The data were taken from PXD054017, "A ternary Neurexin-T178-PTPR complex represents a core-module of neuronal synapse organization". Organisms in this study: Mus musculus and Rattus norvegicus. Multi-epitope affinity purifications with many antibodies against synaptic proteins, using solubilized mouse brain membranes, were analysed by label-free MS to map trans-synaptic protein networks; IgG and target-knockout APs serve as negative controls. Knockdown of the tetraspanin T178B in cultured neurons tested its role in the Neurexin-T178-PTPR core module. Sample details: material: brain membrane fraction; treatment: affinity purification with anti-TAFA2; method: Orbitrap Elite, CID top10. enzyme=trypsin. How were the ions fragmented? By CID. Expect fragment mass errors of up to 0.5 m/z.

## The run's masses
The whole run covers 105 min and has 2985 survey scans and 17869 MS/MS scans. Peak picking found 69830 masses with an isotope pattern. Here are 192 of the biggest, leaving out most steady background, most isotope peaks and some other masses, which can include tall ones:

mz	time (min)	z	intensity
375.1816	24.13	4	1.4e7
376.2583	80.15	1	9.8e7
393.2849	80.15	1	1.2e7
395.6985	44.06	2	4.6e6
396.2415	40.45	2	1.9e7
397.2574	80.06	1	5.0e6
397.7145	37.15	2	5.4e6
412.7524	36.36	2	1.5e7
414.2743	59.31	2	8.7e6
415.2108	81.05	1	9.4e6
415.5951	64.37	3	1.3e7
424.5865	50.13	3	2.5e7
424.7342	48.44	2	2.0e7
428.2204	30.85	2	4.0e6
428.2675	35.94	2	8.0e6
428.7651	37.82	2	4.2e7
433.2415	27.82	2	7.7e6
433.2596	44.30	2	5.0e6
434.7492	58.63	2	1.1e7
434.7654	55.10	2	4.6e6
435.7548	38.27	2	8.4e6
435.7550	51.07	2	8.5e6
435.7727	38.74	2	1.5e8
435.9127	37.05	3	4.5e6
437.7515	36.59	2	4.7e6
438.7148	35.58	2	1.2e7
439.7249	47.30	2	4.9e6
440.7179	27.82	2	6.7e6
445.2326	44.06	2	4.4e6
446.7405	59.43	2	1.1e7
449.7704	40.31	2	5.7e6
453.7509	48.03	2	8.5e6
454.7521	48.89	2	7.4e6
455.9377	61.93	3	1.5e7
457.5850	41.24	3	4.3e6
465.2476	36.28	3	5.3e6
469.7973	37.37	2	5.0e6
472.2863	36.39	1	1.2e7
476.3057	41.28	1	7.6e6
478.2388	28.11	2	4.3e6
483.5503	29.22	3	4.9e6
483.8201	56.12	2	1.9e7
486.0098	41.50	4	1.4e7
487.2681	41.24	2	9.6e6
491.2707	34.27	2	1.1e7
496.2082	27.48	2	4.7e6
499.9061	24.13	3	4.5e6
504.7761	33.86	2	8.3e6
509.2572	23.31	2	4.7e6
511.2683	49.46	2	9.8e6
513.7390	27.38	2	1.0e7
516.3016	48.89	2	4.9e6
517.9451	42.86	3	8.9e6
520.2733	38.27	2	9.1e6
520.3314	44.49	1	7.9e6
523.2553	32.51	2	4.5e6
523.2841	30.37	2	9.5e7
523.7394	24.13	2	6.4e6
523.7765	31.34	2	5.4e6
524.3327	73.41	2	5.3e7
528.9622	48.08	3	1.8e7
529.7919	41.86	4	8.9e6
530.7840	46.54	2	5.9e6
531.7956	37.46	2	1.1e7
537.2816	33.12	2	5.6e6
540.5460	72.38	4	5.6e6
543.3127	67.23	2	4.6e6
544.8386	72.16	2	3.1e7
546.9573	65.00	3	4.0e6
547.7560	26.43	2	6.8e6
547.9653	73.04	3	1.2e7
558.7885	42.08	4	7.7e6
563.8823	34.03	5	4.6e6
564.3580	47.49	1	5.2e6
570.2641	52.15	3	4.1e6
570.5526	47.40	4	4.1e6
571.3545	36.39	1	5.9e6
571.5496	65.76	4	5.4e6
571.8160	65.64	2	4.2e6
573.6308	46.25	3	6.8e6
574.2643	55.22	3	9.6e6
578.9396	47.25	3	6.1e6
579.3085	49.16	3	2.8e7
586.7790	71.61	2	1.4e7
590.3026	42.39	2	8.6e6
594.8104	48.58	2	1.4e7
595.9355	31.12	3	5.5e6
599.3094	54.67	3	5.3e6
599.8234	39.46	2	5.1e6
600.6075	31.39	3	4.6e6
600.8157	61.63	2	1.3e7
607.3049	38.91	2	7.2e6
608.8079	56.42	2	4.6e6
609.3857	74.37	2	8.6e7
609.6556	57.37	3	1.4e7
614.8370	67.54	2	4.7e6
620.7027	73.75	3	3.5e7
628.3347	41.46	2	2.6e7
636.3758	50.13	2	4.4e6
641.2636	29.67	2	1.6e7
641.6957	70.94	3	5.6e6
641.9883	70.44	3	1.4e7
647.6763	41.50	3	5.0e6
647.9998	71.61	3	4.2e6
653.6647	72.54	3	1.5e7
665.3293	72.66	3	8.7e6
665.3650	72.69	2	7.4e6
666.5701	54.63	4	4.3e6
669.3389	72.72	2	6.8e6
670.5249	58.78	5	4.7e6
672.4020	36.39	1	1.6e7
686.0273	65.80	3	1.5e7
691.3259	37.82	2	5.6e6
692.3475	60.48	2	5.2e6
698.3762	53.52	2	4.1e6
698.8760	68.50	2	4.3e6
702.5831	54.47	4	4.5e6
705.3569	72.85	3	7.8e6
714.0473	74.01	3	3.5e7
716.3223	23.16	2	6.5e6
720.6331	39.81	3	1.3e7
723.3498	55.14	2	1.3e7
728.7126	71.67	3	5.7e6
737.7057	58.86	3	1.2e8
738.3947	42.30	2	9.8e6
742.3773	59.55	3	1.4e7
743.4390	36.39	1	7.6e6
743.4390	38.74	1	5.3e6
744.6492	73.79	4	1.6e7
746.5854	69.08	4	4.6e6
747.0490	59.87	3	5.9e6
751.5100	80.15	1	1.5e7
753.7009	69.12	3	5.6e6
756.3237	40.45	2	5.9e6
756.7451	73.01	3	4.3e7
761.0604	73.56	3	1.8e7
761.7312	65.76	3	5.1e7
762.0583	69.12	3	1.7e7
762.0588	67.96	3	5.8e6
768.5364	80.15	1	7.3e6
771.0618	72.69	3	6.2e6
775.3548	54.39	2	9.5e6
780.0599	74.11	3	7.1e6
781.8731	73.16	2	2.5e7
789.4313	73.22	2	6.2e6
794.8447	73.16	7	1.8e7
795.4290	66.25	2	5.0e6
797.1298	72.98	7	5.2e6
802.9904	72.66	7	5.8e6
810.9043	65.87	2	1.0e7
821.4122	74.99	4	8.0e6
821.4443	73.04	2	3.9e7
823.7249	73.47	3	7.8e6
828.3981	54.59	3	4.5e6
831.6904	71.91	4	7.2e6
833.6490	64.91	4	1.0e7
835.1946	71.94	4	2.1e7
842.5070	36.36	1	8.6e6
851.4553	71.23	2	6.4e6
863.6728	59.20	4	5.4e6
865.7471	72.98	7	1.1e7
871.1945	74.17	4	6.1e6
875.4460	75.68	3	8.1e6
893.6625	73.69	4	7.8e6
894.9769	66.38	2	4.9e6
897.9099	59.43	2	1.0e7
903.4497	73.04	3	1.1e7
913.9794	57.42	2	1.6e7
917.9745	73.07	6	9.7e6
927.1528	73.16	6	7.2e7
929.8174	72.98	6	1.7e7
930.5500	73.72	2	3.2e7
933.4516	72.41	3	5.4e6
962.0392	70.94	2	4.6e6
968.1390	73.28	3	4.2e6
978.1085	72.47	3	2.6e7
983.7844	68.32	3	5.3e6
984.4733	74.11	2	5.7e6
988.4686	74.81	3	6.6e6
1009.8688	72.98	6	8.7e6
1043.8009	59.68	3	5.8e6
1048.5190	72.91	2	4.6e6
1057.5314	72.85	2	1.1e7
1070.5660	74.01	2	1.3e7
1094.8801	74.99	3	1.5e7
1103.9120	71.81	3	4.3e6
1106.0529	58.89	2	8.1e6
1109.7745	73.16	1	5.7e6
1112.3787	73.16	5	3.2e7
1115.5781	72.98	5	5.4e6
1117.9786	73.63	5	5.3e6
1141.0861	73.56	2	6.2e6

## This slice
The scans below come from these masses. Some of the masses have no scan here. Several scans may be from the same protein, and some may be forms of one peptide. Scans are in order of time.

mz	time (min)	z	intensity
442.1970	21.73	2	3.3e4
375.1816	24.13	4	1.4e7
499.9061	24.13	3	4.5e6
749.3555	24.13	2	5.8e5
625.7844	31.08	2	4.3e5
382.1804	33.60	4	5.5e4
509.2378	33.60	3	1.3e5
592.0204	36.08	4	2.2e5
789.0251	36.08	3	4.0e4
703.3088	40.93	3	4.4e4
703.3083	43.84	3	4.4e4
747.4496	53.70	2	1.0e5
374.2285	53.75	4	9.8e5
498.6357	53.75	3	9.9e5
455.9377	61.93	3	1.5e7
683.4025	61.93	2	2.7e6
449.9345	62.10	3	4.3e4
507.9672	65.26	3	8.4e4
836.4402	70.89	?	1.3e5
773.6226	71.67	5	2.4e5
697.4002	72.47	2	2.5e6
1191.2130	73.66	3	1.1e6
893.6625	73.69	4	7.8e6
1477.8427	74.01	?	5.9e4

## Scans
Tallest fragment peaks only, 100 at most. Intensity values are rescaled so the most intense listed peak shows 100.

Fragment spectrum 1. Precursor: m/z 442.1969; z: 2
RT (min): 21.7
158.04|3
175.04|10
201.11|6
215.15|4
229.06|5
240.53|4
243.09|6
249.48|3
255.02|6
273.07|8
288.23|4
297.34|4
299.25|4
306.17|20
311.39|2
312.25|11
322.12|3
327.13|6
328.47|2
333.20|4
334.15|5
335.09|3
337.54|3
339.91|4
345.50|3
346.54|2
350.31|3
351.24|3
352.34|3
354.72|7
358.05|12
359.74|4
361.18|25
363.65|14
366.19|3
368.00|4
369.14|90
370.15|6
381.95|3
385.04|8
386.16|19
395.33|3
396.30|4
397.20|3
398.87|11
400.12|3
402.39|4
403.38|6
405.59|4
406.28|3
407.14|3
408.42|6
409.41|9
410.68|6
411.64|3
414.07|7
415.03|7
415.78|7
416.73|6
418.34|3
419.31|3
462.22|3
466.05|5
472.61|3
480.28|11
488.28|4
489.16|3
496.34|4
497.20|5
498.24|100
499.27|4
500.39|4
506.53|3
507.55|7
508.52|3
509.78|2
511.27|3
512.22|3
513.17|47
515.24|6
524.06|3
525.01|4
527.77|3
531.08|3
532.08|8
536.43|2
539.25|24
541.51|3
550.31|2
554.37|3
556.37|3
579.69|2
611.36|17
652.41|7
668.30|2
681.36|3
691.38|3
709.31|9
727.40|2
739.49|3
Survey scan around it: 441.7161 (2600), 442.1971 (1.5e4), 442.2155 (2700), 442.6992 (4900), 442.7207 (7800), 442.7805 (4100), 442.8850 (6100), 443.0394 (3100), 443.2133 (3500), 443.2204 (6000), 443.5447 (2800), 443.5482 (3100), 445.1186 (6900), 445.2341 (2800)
Matched peaks: 175.04 (y1); 312.25 (y2); 369.14 (y3); 498.24 (y4); 611.36 (y5); 306.17 (y5^2); 363.65 (y6^2); 158.04 (b1); 273.07 (b2); 386.16 (b3); 515.24 (b4); 709.31 (b6); 480.28 (y4-H2O); 255.02 (b2-H2O); 497.20 (b4-H2O); 358.05 (a3); 370.15 (y3 isotope); 499.27 (y4 isotope)
Ranking: {"[Formyl]-EDLEGHR": "85%"}

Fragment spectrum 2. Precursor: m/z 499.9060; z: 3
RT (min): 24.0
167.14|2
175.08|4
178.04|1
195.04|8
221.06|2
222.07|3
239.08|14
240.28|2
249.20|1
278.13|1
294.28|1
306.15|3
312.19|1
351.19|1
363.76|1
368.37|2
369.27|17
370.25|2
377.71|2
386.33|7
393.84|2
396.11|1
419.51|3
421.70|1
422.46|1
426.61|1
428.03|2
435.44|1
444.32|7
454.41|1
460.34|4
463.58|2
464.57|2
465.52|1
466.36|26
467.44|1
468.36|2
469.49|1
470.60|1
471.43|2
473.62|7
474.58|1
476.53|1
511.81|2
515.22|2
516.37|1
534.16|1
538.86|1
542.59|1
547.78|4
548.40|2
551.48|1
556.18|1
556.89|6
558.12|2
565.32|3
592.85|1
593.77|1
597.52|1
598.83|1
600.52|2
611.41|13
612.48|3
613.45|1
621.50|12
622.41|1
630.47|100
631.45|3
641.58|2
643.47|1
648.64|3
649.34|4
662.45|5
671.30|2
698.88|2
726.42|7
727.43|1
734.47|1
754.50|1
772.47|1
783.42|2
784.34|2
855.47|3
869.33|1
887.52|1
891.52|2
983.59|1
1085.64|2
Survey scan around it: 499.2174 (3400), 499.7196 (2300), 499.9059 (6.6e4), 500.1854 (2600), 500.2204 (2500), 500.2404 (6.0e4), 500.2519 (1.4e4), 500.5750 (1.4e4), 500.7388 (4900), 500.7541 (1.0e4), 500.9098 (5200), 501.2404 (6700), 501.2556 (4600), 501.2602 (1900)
Relative to scan 1, the neutral mass is about 614.32 Da heavier. Shared peaks include that scan's y1, y3, y5 and y5^2.
Matched peaks: 175.08 (y1); 369.27 (y3); 611.41 (y5); 306.15 (y5^2); 726.42 (y6); 855.47 (y7); 630.47 (y10^2); 466.36 (y11^3); 239.08 (b2); 386.33 (b3); 515.22 (b4); 444.32 (b7^2); 565.32 (b9^2); 662.45 (b11^2); 547.78 (y9-H2O^2); 621.50 (y10-H2O^2); 377.71 (b6-H2O^2); 370.25 (y3 isotope); 612.48 (y5 isotope); 727.43 (y6 isotope)
Ranking: {"THFEKEDLEGHR": "99%"}

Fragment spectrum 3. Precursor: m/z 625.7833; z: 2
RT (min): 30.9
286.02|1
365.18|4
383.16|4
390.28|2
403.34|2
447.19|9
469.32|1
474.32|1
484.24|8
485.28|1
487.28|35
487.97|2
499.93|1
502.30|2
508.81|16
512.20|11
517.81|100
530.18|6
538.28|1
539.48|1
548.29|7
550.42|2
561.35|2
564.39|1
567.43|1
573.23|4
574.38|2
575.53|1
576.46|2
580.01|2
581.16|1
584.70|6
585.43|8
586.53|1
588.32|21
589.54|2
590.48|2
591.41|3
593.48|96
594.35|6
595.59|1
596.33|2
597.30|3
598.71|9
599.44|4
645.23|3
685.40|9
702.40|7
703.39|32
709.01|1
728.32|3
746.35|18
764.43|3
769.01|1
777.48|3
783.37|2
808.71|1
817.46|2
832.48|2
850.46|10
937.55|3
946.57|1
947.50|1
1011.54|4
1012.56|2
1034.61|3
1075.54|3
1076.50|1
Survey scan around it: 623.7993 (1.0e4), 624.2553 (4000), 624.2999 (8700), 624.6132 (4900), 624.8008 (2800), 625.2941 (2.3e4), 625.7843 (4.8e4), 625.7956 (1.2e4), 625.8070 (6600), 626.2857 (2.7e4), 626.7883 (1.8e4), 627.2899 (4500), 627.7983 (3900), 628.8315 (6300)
Matched peaks: 487.28 (y4); 588.32 (y5); 703.39 (y6); 850.46 (y7); 937.55 (y8); 1034.61 (y9); 517.81 (y9^2); 561.35 (y10^2); 548.29 (b5); 764.43 (b7); 685.40 (y6-H2O); 832.48 (y7-H2O); 508.81 (y9-H2O^2); 383.16 (b4-H2O); 530.18 (b5-H2O); 645.23 (b6-H2O); 746.35 (b7-H2O)
Ranking: {"ESPSFDTPSQR": "99%"}

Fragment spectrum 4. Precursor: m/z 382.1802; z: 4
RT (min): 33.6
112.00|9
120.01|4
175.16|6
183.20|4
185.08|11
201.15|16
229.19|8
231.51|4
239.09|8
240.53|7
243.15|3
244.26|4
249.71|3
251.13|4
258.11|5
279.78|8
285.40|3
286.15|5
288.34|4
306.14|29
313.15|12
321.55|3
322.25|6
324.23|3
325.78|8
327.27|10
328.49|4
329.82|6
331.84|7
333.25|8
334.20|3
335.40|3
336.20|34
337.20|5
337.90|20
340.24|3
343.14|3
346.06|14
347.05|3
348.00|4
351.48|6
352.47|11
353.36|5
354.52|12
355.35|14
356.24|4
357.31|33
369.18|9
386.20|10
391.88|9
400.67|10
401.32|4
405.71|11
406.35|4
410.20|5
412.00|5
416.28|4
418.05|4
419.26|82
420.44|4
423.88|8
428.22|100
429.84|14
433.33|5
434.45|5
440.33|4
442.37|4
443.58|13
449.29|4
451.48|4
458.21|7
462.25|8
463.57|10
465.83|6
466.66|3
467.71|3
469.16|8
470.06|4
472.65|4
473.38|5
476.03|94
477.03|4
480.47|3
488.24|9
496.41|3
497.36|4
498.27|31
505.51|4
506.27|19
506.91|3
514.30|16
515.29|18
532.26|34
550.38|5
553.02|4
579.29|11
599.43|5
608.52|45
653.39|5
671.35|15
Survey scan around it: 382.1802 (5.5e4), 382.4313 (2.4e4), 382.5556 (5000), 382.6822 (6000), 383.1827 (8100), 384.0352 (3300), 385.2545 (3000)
Relative to scan 2, this peptide measures about 28.00 Da heavier. The peaks in common include scan 2's b2, b3, b4, y1 and y3. Moved by the same mass, divided by the ion's charge: scan 2's b9^2 to 579.29, y11^3 to 476.03.
Matched peaks: 175.16 (y1); 369.18 (y3); 498.27 (y4); 428.22 (y7^2); 476.03 (y11^3); 239.09 (b2); 386.20 (b3); 515.29 (b4); 671.35 (b5); 336.20 (b5^2); 400.67 (b6^2); 579.29 (b9^2); 391.88 (b6-H2O^2); 306.14 (b7^3 or y5^2)
Ranking: {"THFEK[Formyl]EDLEGHR": "90%"}

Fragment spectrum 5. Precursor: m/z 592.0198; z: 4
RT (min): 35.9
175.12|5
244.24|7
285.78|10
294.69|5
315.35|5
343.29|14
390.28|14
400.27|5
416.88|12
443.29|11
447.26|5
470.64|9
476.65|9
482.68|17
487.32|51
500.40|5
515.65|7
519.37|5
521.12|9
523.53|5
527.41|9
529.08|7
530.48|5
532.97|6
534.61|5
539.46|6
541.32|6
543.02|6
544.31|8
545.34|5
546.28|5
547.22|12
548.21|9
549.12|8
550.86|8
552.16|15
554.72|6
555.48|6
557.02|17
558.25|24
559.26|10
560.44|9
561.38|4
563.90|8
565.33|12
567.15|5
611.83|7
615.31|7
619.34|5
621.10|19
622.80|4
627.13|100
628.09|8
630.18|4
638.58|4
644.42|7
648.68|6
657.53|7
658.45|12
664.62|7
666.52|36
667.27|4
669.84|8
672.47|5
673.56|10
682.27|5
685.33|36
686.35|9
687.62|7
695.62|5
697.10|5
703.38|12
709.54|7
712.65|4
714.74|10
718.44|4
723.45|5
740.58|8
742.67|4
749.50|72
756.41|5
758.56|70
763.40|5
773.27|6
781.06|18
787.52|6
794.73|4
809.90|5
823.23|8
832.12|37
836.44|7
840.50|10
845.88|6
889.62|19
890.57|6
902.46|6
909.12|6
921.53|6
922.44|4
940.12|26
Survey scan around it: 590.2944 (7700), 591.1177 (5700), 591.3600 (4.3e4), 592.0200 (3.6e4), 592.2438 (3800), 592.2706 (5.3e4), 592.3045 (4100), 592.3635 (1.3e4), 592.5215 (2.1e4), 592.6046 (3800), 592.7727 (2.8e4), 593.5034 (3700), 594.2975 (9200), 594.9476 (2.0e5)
Matched peaks: 175.12 (y1); 390.28 (y3); 487.32 (y4); 703.38 (y6); 658.45 (b6); 902.46 (b8); 558.25 (b10^2); 622.80 (b11^2); 666.52 (b12^2); 714.74 (b13^2); 758.56 (b14^2); 832.12 (b15^2); 889.62 (b16^2); 940.12 (b17^2); 685.33 (y6-H2O); 781.06 (y14-H2O^2); 749.50 (b14-H2O^2)
Ranking: {"ERDSGLEDGRESPSFDTPSQR": "99%"}

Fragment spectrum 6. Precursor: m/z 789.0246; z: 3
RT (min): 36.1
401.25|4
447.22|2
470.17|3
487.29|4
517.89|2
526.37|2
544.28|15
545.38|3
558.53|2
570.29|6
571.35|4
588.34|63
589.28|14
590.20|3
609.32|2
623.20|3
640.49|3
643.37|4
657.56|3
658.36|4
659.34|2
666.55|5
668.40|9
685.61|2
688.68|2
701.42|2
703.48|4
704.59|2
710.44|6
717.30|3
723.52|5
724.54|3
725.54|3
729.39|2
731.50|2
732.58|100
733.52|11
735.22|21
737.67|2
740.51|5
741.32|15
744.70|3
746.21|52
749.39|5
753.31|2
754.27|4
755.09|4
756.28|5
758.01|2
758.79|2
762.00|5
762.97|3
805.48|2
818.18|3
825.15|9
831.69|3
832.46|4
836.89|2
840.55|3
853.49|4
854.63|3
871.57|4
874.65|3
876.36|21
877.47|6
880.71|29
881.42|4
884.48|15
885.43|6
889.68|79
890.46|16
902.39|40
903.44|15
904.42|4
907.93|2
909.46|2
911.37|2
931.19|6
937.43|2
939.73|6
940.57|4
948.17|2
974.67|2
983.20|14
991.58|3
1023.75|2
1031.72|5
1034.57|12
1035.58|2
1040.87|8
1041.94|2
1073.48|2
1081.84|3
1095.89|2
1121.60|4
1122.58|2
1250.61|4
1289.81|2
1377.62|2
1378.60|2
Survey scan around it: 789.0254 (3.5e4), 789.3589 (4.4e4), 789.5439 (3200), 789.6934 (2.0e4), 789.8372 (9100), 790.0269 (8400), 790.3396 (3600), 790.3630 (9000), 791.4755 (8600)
The same neutral mass as scan 5, at another charge and at about the same time. The peaks in common include that scan's b6, b8, b16^2, y4 and y6.
Matched peaks: 487.29 (y4); 588.34 (y5); 703.48 (y6); 937.43 (y8); 1034.57 (y9); 1121.60 (y10); 1250.61 (y11); 732.58 (y13^2); 983.20 (y18^2); 746.21 (y20^3); 401.25 (b3); 658.36 (b6); 902.39 (b8); 889.68 (b16^2); 884.48 (b8-H2O); 589.28 (y5 isotope); 704.59 (y6 isotope); 903.44 (b8 isotope); 1035.58 (y9 isotope); 1122.58 (y10 isotope)
Ranking: {"ERDSGLEDGRESPSFDTPSQR": "99%"}

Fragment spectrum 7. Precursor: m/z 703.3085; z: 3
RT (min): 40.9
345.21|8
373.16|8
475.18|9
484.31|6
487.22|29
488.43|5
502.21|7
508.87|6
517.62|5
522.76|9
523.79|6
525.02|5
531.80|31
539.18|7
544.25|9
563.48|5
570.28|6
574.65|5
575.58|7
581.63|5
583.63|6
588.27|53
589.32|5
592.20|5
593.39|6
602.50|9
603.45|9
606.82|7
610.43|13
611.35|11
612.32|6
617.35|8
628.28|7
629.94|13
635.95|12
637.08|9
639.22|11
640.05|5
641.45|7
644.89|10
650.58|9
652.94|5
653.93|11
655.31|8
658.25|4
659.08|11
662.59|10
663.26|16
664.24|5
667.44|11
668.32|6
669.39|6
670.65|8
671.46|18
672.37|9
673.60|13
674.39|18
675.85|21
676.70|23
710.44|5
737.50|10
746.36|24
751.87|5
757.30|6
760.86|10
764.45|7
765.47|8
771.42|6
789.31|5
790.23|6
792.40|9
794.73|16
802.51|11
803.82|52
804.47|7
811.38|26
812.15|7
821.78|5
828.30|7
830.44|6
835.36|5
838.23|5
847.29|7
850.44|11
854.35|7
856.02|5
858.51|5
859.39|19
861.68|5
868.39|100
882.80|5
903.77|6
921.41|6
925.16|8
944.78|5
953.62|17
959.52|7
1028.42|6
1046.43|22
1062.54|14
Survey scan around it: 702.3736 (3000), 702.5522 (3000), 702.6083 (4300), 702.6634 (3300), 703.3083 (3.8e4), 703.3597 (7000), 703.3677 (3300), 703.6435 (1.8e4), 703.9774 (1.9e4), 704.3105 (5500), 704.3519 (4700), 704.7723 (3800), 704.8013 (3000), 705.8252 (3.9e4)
Relative to scan 5, the neutral mass is about 257.15 Da lighter. Shared peaks include that scan's y4. Moved by the same mass, divided by the ion's charge: that scan's b14^2 to 629.94 (b12^2 here), b16^2 to 760.86 (b14^2 here), b17^2 to 811.38 (b15^2 here).
Matched peaks: 487.22 (y4); 588.27 (y5); 850.44 (y7); 1062.54 (y9); 531.80 (y9^2); 746.36 (y13^2); 803.82 (y14^2); 868.39 (y15^2); 925.16 (y16^2); 953.62 (y17^2); 373.16 (b4); 502.21 (b5); 674.39 (b7); 830.44 (b8); 1046.43 (b10); 629.94 (b12^2); 760.86 (b14^2); 811.38 (b15^2); 570.28 (y5-H2O); 589.32 (y5 isotope)
Ranking: {"DSGLEDGRESPS[Formyl]FDTPSQR": "85%"}

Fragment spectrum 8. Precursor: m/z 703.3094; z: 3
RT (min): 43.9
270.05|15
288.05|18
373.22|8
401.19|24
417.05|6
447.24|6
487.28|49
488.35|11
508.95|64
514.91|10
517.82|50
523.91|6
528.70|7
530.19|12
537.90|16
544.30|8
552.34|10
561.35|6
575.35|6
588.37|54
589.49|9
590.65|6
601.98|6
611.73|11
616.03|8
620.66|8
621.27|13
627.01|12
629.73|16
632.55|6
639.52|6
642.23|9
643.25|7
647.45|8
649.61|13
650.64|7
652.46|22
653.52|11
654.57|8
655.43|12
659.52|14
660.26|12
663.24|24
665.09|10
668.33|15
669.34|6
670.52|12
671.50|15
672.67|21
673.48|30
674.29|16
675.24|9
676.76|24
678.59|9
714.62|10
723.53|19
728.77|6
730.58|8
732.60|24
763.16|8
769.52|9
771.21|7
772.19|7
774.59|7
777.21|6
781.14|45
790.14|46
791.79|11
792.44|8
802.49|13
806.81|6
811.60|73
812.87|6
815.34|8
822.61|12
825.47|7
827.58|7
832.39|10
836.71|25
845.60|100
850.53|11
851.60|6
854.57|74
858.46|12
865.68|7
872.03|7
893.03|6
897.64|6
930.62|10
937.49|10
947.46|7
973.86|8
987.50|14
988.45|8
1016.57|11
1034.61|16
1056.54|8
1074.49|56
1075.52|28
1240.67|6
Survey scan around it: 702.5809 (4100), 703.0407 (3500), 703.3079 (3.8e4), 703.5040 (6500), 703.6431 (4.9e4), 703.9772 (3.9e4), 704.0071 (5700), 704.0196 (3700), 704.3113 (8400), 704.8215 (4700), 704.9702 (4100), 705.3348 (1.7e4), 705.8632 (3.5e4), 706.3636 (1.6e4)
Same precursor as scan 7, but 3 min later. A modification may sit on another residue here, which would move the fragments between the two sites. Shared peaks include that scan's b12^2, b15^2, y4, y5 and y7.
Matched peaks: 487.28 (y4); 588.37 (y5); 850.53 (y7); 937.49 (y8); 1034.61 (y9); 517.82 (y9^2); 561.35 (y10^2); 732.60 (y13^2); 790.14 (y14^2); 854.57 (y15^2); 288.05 (b3); 401.19 (b4); 530.19 (b5); 858.46 (b8); 987.50 (b9); 1074.49 (b10); 537.90 (b10^2); 629.73 (b12^2); 811.60 (b15^2); 832.39 (y7-H2O); 508.95 (y9-H2O^2); 723.53 (y13-H2O^2); 845.60 (y15-H2O^2); 930.62 (y17-H2O^2); 802.49 (b15-H2O^2); 488.35 (y4 isotope); 589.49 (y5 isotope); 851.60 (y7 isotope); 988.45 (b9 isotope); 1075.52 (b10 isotope)
Ranking: {"[Formyl]-DSGLEDGRESPSFDTPSQR": "80%", "DS[Formyl]GLEDGRESPSFDTPSQR": "10%"}
The doubt is over which residue is modified.

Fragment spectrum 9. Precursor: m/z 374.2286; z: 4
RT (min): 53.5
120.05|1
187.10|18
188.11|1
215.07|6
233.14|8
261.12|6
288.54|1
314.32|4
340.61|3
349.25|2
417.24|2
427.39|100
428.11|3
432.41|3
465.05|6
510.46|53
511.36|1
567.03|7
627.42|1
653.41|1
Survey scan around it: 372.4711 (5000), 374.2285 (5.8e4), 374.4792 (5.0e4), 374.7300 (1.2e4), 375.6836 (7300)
Matched peaks: 314.32 (y6^2); 432.41 (y8^2); 510.46 (y10^2); 340.61 (y10^3); 567.03 (y11^2); 427.39 (y12^3); 465.05 (y13^3); 215.07 (b2); 187.10 (a2)
Ranking: {"TLFIGVHVPLGGRK": "99%"}

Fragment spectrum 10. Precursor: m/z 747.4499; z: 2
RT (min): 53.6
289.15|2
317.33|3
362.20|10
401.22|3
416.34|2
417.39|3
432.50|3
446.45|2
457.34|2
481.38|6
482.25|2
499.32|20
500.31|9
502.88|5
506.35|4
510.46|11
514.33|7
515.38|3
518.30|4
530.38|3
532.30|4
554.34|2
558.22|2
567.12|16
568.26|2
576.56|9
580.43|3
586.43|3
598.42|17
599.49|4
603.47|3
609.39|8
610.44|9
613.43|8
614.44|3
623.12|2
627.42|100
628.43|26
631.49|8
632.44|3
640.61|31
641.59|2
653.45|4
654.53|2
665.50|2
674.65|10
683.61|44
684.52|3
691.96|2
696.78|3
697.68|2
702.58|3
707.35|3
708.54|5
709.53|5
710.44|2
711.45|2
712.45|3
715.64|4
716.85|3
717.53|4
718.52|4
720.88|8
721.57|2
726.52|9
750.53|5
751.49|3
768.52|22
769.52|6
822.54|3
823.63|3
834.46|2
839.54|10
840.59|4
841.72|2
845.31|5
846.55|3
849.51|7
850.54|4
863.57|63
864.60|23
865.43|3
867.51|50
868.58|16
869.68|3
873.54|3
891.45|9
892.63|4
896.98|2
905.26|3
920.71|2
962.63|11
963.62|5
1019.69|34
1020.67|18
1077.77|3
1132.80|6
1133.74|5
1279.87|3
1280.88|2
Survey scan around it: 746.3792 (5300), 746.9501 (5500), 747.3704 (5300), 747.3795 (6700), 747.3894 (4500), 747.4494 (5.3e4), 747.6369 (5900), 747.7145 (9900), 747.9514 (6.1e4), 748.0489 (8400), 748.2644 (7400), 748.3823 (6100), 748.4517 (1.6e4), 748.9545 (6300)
Matched peaks: 417.39 (y4); 530.38 (y5); 627.42 (y6); 726.52 (y7); 863.57 (y8); 962.63 (y9); 1019.69 (y10); 510.46 (y10^2); 1132.80 (y11); 567.12 (y11^2); 1279.87 (y12); 640.61 (y12^2); 362.20 (b3); 532.30 (b5); 631.49 (b6); 768.52 (b7); 867.51 (b8); 1077.77 (b10); 674.65 (b13^2); 609.39 (y6-H2O); 610.44 (y6-NH3); 457.34 (b4-H2O); 514.33 (b5-H2O); 613.43 (b6-H2O); 750.53 (b7-H2O); 849.51 (b8-H2O); 603.47 (a6); 839.54 (a8); 515.38 (b5-H2O isotope); 614.44 (b6-H2O isotope); 628.43 (y6 isotope); 632.44 (b6 isotope); 751.49 (b7-H2O isotope); 769.52 (b7 isotope); 850.54 (b8-H2O isotope); 864.60 (y8 isotope); 868.58 (b8 isotope); 963.62 (y9 isotope); 1020.67 (y10 isotope); 1133.74 (y11 isotope); 1280.88 (y12 isotope)
Ranking: {"TLFIGVHVPLGGRK": "99%"}

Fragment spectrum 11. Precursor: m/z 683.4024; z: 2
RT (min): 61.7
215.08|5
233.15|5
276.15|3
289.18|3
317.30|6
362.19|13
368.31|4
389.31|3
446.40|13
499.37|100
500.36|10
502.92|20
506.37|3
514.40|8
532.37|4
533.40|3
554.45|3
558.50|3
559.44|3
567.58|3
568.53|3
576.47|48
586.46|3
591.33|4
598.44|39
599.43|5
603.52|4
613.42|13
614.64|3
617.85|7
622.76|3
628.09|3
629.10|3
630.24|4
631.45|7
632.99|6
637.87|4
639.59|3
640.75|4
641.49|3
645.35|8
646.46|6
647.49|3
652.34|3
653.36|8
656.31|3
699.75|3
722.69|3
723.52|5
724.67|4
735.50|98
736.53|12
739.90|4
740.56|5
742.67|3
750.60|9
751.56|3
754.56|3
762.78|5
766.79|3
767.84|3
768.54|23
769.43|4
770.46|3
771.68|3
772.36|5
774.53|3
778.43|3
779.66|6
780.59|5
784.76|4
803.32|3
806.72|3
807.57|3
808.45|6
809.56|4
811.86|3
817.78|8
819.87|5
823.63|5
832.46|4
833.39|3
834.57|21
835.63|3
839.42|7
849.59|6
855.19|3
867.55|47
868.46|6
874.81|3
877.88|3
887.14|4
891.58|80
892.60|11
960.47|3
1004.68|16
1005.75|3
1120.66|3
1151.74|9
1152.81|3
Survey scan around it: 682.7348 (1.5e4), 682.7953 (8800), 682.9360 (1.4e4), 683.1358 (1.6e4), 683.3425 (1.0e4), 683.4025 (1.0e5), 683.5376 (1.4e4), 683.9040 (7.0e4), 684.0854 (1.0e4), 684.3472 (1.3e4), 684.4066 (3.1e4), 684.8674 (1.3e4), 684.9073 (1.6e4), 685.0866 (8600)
Against scan 10, the neutral mass is about 128.10 Da lighter. Recurring here: that scan's b3, b5, b6, b7 and b8. Moved by the same mass: that scan's y4 to 289.18 (y3 here), y6 to 499.37 (y5 here), y7 to 598.44 (y6 here), y8 to 735.50 (y7 here), y9 to 834.57 (y8 here).
Matched peaks: 289.18 (y3); 499.37 (y5); 598.44 (y6); 735.50 (y7); 834.57 (y8); 891.58 (y9); 446.40 (y9^2); 1004.68 (y10); 502.92 (y10^2); 1151.74 (y11); 576.47 (y11^2); 362.19 (b3); 532.37 (b5); 631.45 (b6); 768.54 (b7); 867.55 (b8); 514.40 (b5-H2O); 613.42 (b6-H2O); 750.60 (b7-H2O); 849.59 (b8-H2O); 500.36 (y5 isotope); 599.43 (y6 isotope); 736.53 (y7 isotope); 751.56 (b7-H2O isotope); 769.43 (b7 isotope); 835.63 (y8 isotope); 868.46 (b8 isotope); 892.60 (y9 isotope); 1005.75 (y10 isotope); 1152.81 (y11 isotope)
Ranking: {"TLFIGVHVPLGGR": "99%"}

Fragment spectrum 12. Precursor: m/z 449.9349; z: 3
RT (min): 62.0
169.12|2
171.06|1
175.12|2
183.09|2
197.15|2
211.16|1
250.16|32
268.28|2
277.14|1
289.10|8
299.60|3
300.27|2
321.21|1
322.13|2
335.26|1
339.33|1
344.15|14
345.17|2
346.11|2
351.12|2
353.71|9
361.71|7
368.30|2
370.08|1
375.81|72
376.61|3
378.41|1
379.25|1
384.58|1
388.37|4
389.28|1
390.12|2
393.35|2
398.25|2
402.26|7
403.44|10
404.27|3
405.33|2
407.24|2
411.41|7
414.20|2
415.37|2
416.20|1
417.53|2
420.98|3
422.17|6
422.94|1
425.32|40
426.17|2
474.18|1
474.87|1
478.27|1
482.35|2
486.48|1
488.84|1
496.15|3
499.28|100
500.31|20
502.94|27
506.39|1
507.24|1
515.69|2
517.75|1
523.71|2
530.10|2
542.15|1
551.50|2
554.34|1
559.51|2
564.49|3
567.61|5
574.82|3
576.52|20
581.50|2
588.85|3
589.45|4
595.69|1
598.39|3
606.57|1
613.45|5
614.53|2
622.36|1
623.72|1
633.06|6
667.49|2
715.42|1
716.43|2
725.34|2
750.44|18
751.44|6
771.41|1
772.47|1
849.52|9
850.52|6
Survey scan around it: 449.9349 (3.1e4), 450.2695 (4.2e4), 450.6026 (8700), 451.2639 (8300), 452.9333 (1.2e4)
Compared with scan 11, this peptide measures about 18.01 Da lighter. Shared peaks include scan 11's y3, y5, y6, y10^2 and y11^2. Shifted by that mass: that scan's b3 to 344.15, b6 to 613.45, b7 to 750.44, b8 to 849.52.
Matched peaks: 289.10 (y3); 402.26 (y4); 499.28 (y5); 250.16 (y5^2); 598.39 (y6); 299.60 (y6^2); 502.94 (y10^2); 576.52 (y11^2); 633.06 (y12^2); 197.15 (b2); 344.15 (b3); 613.45 (b6); 750.44 (b7); 375.81 (b7^2); 849.52 (b8); 425.32 (b8^2); 482.35 (y5-NH3); 169.12 (a2); 500.31 (y5 isotope); 614.53 (b6 isotope); 751.44 (b7 isotope); 850.52 (b8 isotope)
Ranking: {"T[Dehydrated]LFIGVHVPLGGR": "90%"}

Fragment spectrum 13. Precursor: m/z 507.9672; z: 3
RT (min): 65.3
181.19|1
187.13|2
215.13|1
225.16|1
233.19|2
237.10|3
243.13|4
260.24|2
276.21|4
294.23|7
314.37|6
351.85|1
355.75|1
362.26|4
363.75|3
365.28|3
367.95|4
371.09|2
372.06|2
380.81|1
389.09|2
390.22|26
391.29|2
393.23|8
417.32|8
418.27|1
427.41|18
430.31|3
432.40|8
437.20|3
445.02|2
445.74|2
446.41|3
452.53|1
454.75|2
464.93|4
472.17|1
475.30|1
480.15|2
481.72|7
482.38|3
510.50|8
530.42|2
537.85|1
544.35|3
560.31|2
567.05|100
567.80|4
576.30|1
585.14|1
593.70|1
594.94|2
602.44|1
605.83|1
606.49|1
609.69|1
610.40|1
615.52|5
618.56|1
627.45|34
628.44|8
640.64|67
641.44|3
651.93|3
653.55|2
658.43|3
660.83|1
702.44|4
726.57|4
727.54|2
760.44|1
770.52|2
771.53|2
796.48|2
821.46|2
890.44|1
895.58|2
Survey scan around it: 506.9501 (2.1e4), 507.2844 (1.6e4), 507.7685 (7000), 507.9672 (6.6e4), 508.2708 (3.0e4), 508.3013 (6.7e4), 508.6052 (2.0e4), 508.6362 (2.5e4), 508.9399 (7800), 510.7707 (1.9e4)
Relative to scan 9, this peptide measures about 27.99 Da heavier. Shared peaks include scan 9's y6^2, y8^2, y10^2, y11^2 and y12^3.
Matched peaks: 417.32 (y4); 627.45 (y6); 314.37 (y6^2); 726.57 (y7); 363.75 (y7^2); 432.40 (y8^2); 510.50 (y10^2); 567.05 (y11^2); 640.64 (y12^2); 427.41 (y12^3); 390.22 (b3); 560.31 (b5); 362.26 (a3); 391.29 (b3 isotope); 418.27 (y4 isotope); 628.44 (y6 isotope); 727.54 (y7 isotope)
Ranking: {"[Formyl]-TLFIGVHVPLGGRK": "80%", "T[Formyl]LFIGVHVPLGGRK": "10%"}
The doubt is over which residue is modified.

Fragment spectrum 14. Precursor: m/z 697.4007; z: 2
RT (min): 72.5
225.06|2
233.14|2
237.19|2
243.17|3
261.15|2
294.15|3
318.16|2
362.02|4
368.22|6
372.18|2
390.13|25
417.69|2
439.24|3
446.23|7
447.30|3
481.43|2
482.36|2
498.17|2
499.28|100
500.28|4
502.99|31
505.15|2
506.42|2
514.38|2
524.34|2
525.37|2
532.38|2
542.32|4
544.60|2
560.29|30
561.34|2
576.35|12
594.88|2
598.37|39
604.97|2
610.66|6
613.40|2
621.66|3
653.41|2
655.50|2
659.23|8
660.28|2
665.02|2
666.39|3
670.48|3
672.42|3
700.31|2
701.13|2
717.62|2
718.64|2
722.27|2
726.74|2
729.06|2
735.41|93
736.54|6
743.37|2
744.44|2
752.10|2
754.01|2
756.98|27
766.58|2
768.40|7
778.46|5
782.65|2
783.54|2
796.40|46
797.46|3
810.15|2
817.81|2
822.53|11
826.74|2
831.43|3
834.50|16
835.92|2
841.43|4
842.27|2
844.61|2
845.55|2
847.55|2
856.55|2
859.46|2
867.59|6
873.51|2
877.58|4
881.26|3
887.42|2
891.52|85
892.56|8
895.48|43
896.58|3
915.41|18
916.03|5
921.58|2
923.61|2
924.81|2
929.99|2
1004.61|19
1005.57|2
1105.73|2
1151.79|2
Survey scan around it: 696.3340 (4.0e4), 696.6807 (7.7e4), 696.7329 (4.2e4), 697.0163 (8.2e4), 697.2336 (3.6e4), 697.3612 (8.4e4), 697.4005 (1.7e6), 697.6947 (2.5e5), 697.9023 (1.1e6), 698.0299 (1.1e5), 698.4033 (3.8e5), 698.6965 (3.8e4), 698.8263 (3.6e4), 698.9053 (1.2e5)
Compared with scan 11, the neutral mass is about 28.00 Da heavier. Shared peaks include that scan's y7, y8, y9, y9^2, y10, y10^2, y11 and y11^2. Shifted by that mass: that scan's b3 to 390.13, b5 to 560.29, b7 to 796.40, b8 to 895.48.
Matched peaks: 499.28 (y5); 598.37 (y6); 735.41 (y7); 368.22 (y7^2); 834.50 (y8); 417.69 (y8^2); 891.52 (y9); 446.23 (y9^2); 1004.61 (y10); 502.99 (y10^2); 1151.79 (y11); 576.35 (y11^2); 243.17 (b2); 390.13 (b3); 560.29 (b5); 796.40 (b7); 895.48 (b8); 372.18 (b3-H2O); 542.32 (b5-H2O); 778.46 (b7-H2O); 768.40 (a7); 500.28 (y5 isotope); 561.34 (b5 isotope); 736.54 (y7 isotope); 797.46 (b7 isotope); 892.56 (y9 isotope); 896.58 (b8 isotope); 1005.57 (y10 isotope)
Ranking: {"[Formyl]-TLFIGVHVPLGGR": "85%"}

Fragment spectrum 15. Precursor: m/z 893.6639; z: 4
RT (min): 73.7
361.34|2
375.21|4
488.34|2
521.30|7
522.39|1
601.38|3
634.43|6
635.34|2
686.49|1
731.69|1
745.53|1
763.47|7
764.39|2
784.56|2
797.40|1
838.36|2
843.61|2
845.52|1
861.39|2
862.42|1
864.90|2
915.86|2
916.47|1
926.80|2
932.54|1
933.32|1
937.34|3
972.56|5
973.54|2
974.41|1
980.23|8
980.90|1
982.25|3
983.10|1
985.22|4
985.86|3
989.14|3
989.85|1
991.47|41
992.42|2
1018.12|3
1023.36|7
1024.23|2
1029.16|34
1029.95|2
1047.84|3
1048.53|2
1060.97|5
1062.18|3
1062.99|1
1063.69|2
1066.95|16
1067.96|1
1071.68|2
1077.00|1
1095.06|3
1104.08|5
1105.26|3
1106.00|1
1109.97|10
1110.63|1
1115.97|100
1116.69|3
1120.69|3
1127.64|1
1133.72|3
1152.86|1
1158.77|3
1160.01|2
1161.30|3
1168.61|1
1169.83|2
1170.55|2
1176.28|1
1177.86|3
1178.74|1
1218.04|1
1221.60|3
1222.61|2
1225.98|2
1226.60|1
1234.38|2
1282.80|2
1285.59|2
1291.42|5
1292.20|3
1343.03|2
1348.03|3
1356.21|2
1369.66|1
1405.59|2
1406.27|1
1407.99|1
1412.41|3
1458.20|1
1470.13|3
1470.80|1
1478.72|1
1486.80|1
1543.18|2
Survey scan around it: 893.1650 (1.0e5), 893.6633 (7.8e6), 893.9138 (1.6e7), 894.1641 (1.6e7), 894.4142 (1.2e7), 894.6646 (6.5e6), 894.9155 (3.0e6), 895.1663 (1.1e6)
Matched peaks: 521.30 (y3); 634.43 (y4); 763.47 (y5); 991.47 (y7); 1120.69 (y8); 1221.60 (y9); 915.86 (y14^2); 972.56 (y15^2); 1029.16 (y25^3); 1066.95 (y26^3); 1115.97 (y27^3); 375.21 (b3); 488.34 (b4); 601.38 (b5); 1109.97 (y27-NH3^3 or y27-H2O^3); 522.39 (y3 isotope); 635.34 (y4 isotope); 764.39 (y5 isotope); 992.42 (y7 isotope); 1222.61 (y9 isotope)
Ranking: {"VQFILGTEDDDEEHLPHDLFTELDEIC[Carbamidomethyl]WR": "50%", "VQFILGTEDDDEEHIPHDLFTELDEIC[Carbamidomethyl]WR": "50%"}
The I/L forms fit the peaks equally well.

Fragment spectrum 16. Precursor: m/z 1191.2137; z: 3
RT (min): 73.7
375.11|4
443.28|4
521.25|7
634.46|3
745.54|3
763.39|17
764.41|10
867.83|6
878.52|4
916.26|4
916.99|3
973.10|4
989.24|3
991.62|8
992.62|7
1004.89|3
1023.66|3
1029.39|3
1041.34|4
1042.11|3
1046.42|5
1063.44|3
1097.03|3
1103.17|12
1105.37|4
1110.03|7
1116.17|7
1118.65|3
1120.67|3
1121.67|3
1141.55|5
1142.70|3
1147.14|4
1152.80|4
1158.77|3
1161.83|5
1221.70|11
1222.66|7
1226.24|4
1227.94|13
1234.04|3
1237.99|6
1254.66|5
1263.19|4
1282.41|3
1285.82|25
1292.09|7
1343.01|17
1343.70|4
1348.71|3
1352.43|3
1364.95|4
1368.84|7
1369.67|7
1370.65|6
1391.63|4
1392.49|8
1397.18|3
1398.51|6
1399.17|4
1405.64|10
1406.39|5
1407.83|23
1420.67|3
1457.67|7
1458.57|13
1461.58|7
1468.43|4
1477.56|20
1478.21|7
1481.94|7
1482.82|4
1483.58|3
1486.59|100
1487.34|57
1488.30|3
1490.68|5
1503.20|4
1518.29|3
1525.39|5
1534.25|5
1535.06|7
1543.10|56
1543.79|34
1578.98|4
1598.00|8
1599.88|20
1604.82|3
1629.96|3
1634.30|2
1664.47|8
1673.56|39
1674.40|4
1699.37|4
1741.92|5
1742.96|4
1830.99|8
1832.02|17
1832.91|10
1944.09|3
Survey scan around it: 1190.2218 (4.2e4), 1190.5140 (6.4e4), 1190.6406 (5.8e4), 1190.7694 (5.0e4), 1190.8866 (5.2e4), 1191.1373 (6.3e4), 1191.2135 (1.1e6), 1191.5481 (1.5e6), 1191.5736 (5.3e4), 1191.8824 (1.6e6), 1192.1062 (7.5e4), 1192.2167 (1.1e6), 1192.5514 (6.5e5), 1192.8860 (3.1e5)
Matched peaks: 521.25 (y3); 634.46 (y4); 763.39 (y5); 878.52 (y6); 991.62 (y7); 1120.67 (y8); 1221.70 (y9); 1368.84 (y10); 1481.94 (y11); 1830.99 (y14); 916.26 (y14^2); 1944.09 (y15); 1041.34 (y16^2); 1227.94 (y19^2); 1343.01 (y21^2); 1486.59 (y24^2); 1543.10 (y25^2); 1118.65 (b10); 1741.92 (b15); 1405.64 (b24^2); 1699.37 (b28^2); 745.54 (y5-H2O); 1477.56 (y24-H2O^2 or y24-NH3^2); 764.41 (y5 isotope); 1121.67 (y8 isotope); 1222.66 (y9 isotope); 1369.67 (y10 isotope); 1482.82 (y11 isotope); 1742.96 (b15 isotope)
Ranking: {"VQFILGTEDDDEEHLPHDLFTELDEIC[Carbamidomethyl]WR": "50%", "VQFILGTEDDDEEHIPHDLFTELDEIC[Carbamidomethyl]WR": "50%"}
The I/L forms fit the peaks equally well.

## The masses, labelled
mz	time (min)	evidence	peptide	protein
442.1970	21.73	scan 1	[Formyl]-EDLEGHR	Slc4a10
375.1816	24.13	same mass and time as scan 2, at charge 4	THFEKEDLEGHR	Slc4a10
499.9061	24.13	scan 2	THFEKEDLEGHR	Slc4a10
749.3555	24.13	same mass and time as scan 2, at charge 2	THFEKEDLEGHR	Slc4a10
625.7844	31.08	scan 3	ESPSFDTPSQR	Slc4a10
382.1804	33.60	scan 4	THFEK[Formyl]EDLEGHR	Slc4a10
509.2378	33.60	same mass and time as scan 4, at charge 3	THFEK[Formyl]EDLEGHR	Slc4a10
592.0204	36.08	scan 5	ERDSGLEDGRESPSFDTPSQR	Slc4a10
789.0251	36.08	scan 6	ERDSGLEDGRESPSFDTPSQR	Slc4a10
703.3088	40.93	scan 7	DSGLEDGRESPS[Formyl]FDTPSQR	Slc4a10
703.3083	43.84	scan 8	[Formyl]-DSGLEDGRESPSFDTPSQR (site uncertain)	Slc4a10
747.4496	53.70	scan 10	TLFIGVHVPLGGRK	Slc4a10
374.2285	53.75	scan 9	TLFIGVHVPLGGRK	Slc4a10
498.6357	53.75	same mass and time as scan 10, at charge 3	TLFIGVHVPLGGRK	Slc4a10
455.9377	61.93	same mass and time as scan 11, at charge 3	TLFIGVHVPLGGR	Slc4a10
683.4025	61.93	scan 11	TLFIGVHVPLGGR	Slc4a10
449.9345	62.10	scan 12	T[Dehydrated]LFIGVHVPLGGR	Slc4a10
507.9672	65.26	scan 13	[Formyl]-TLFIGVHVPLGGRK (site uncertain)	Slc4a10
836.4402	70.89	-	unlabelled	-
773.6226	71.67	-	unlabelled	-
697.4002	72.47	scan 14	[Formyl]-TLFIGVHVPLGGR	Slc4a10
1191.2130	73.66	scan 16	VQFILGTEDDDEEHLPHDLFTELDEIC[Carbamidomethyl]WR (I or L uncertain)	Slc4a10
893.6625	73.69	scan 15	VQFILGTEDDDEEHLPHDLFTELDEIC[Carbamidomethyl]WR (I or L uncertain)	Slc4a10
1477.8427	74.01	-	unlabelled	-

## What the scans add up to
- Scans 1, 2, 3, 4, 5, 6, 7, 8, 9, 10, 11, 12, 13, 14, 15 and 16: 8 peptides of Sodium-driven chloride bicarbonate exchanger (Slc4a10, Q5DTL9). These scans cover residues 35-60 and 78-127 of its 1118 residues.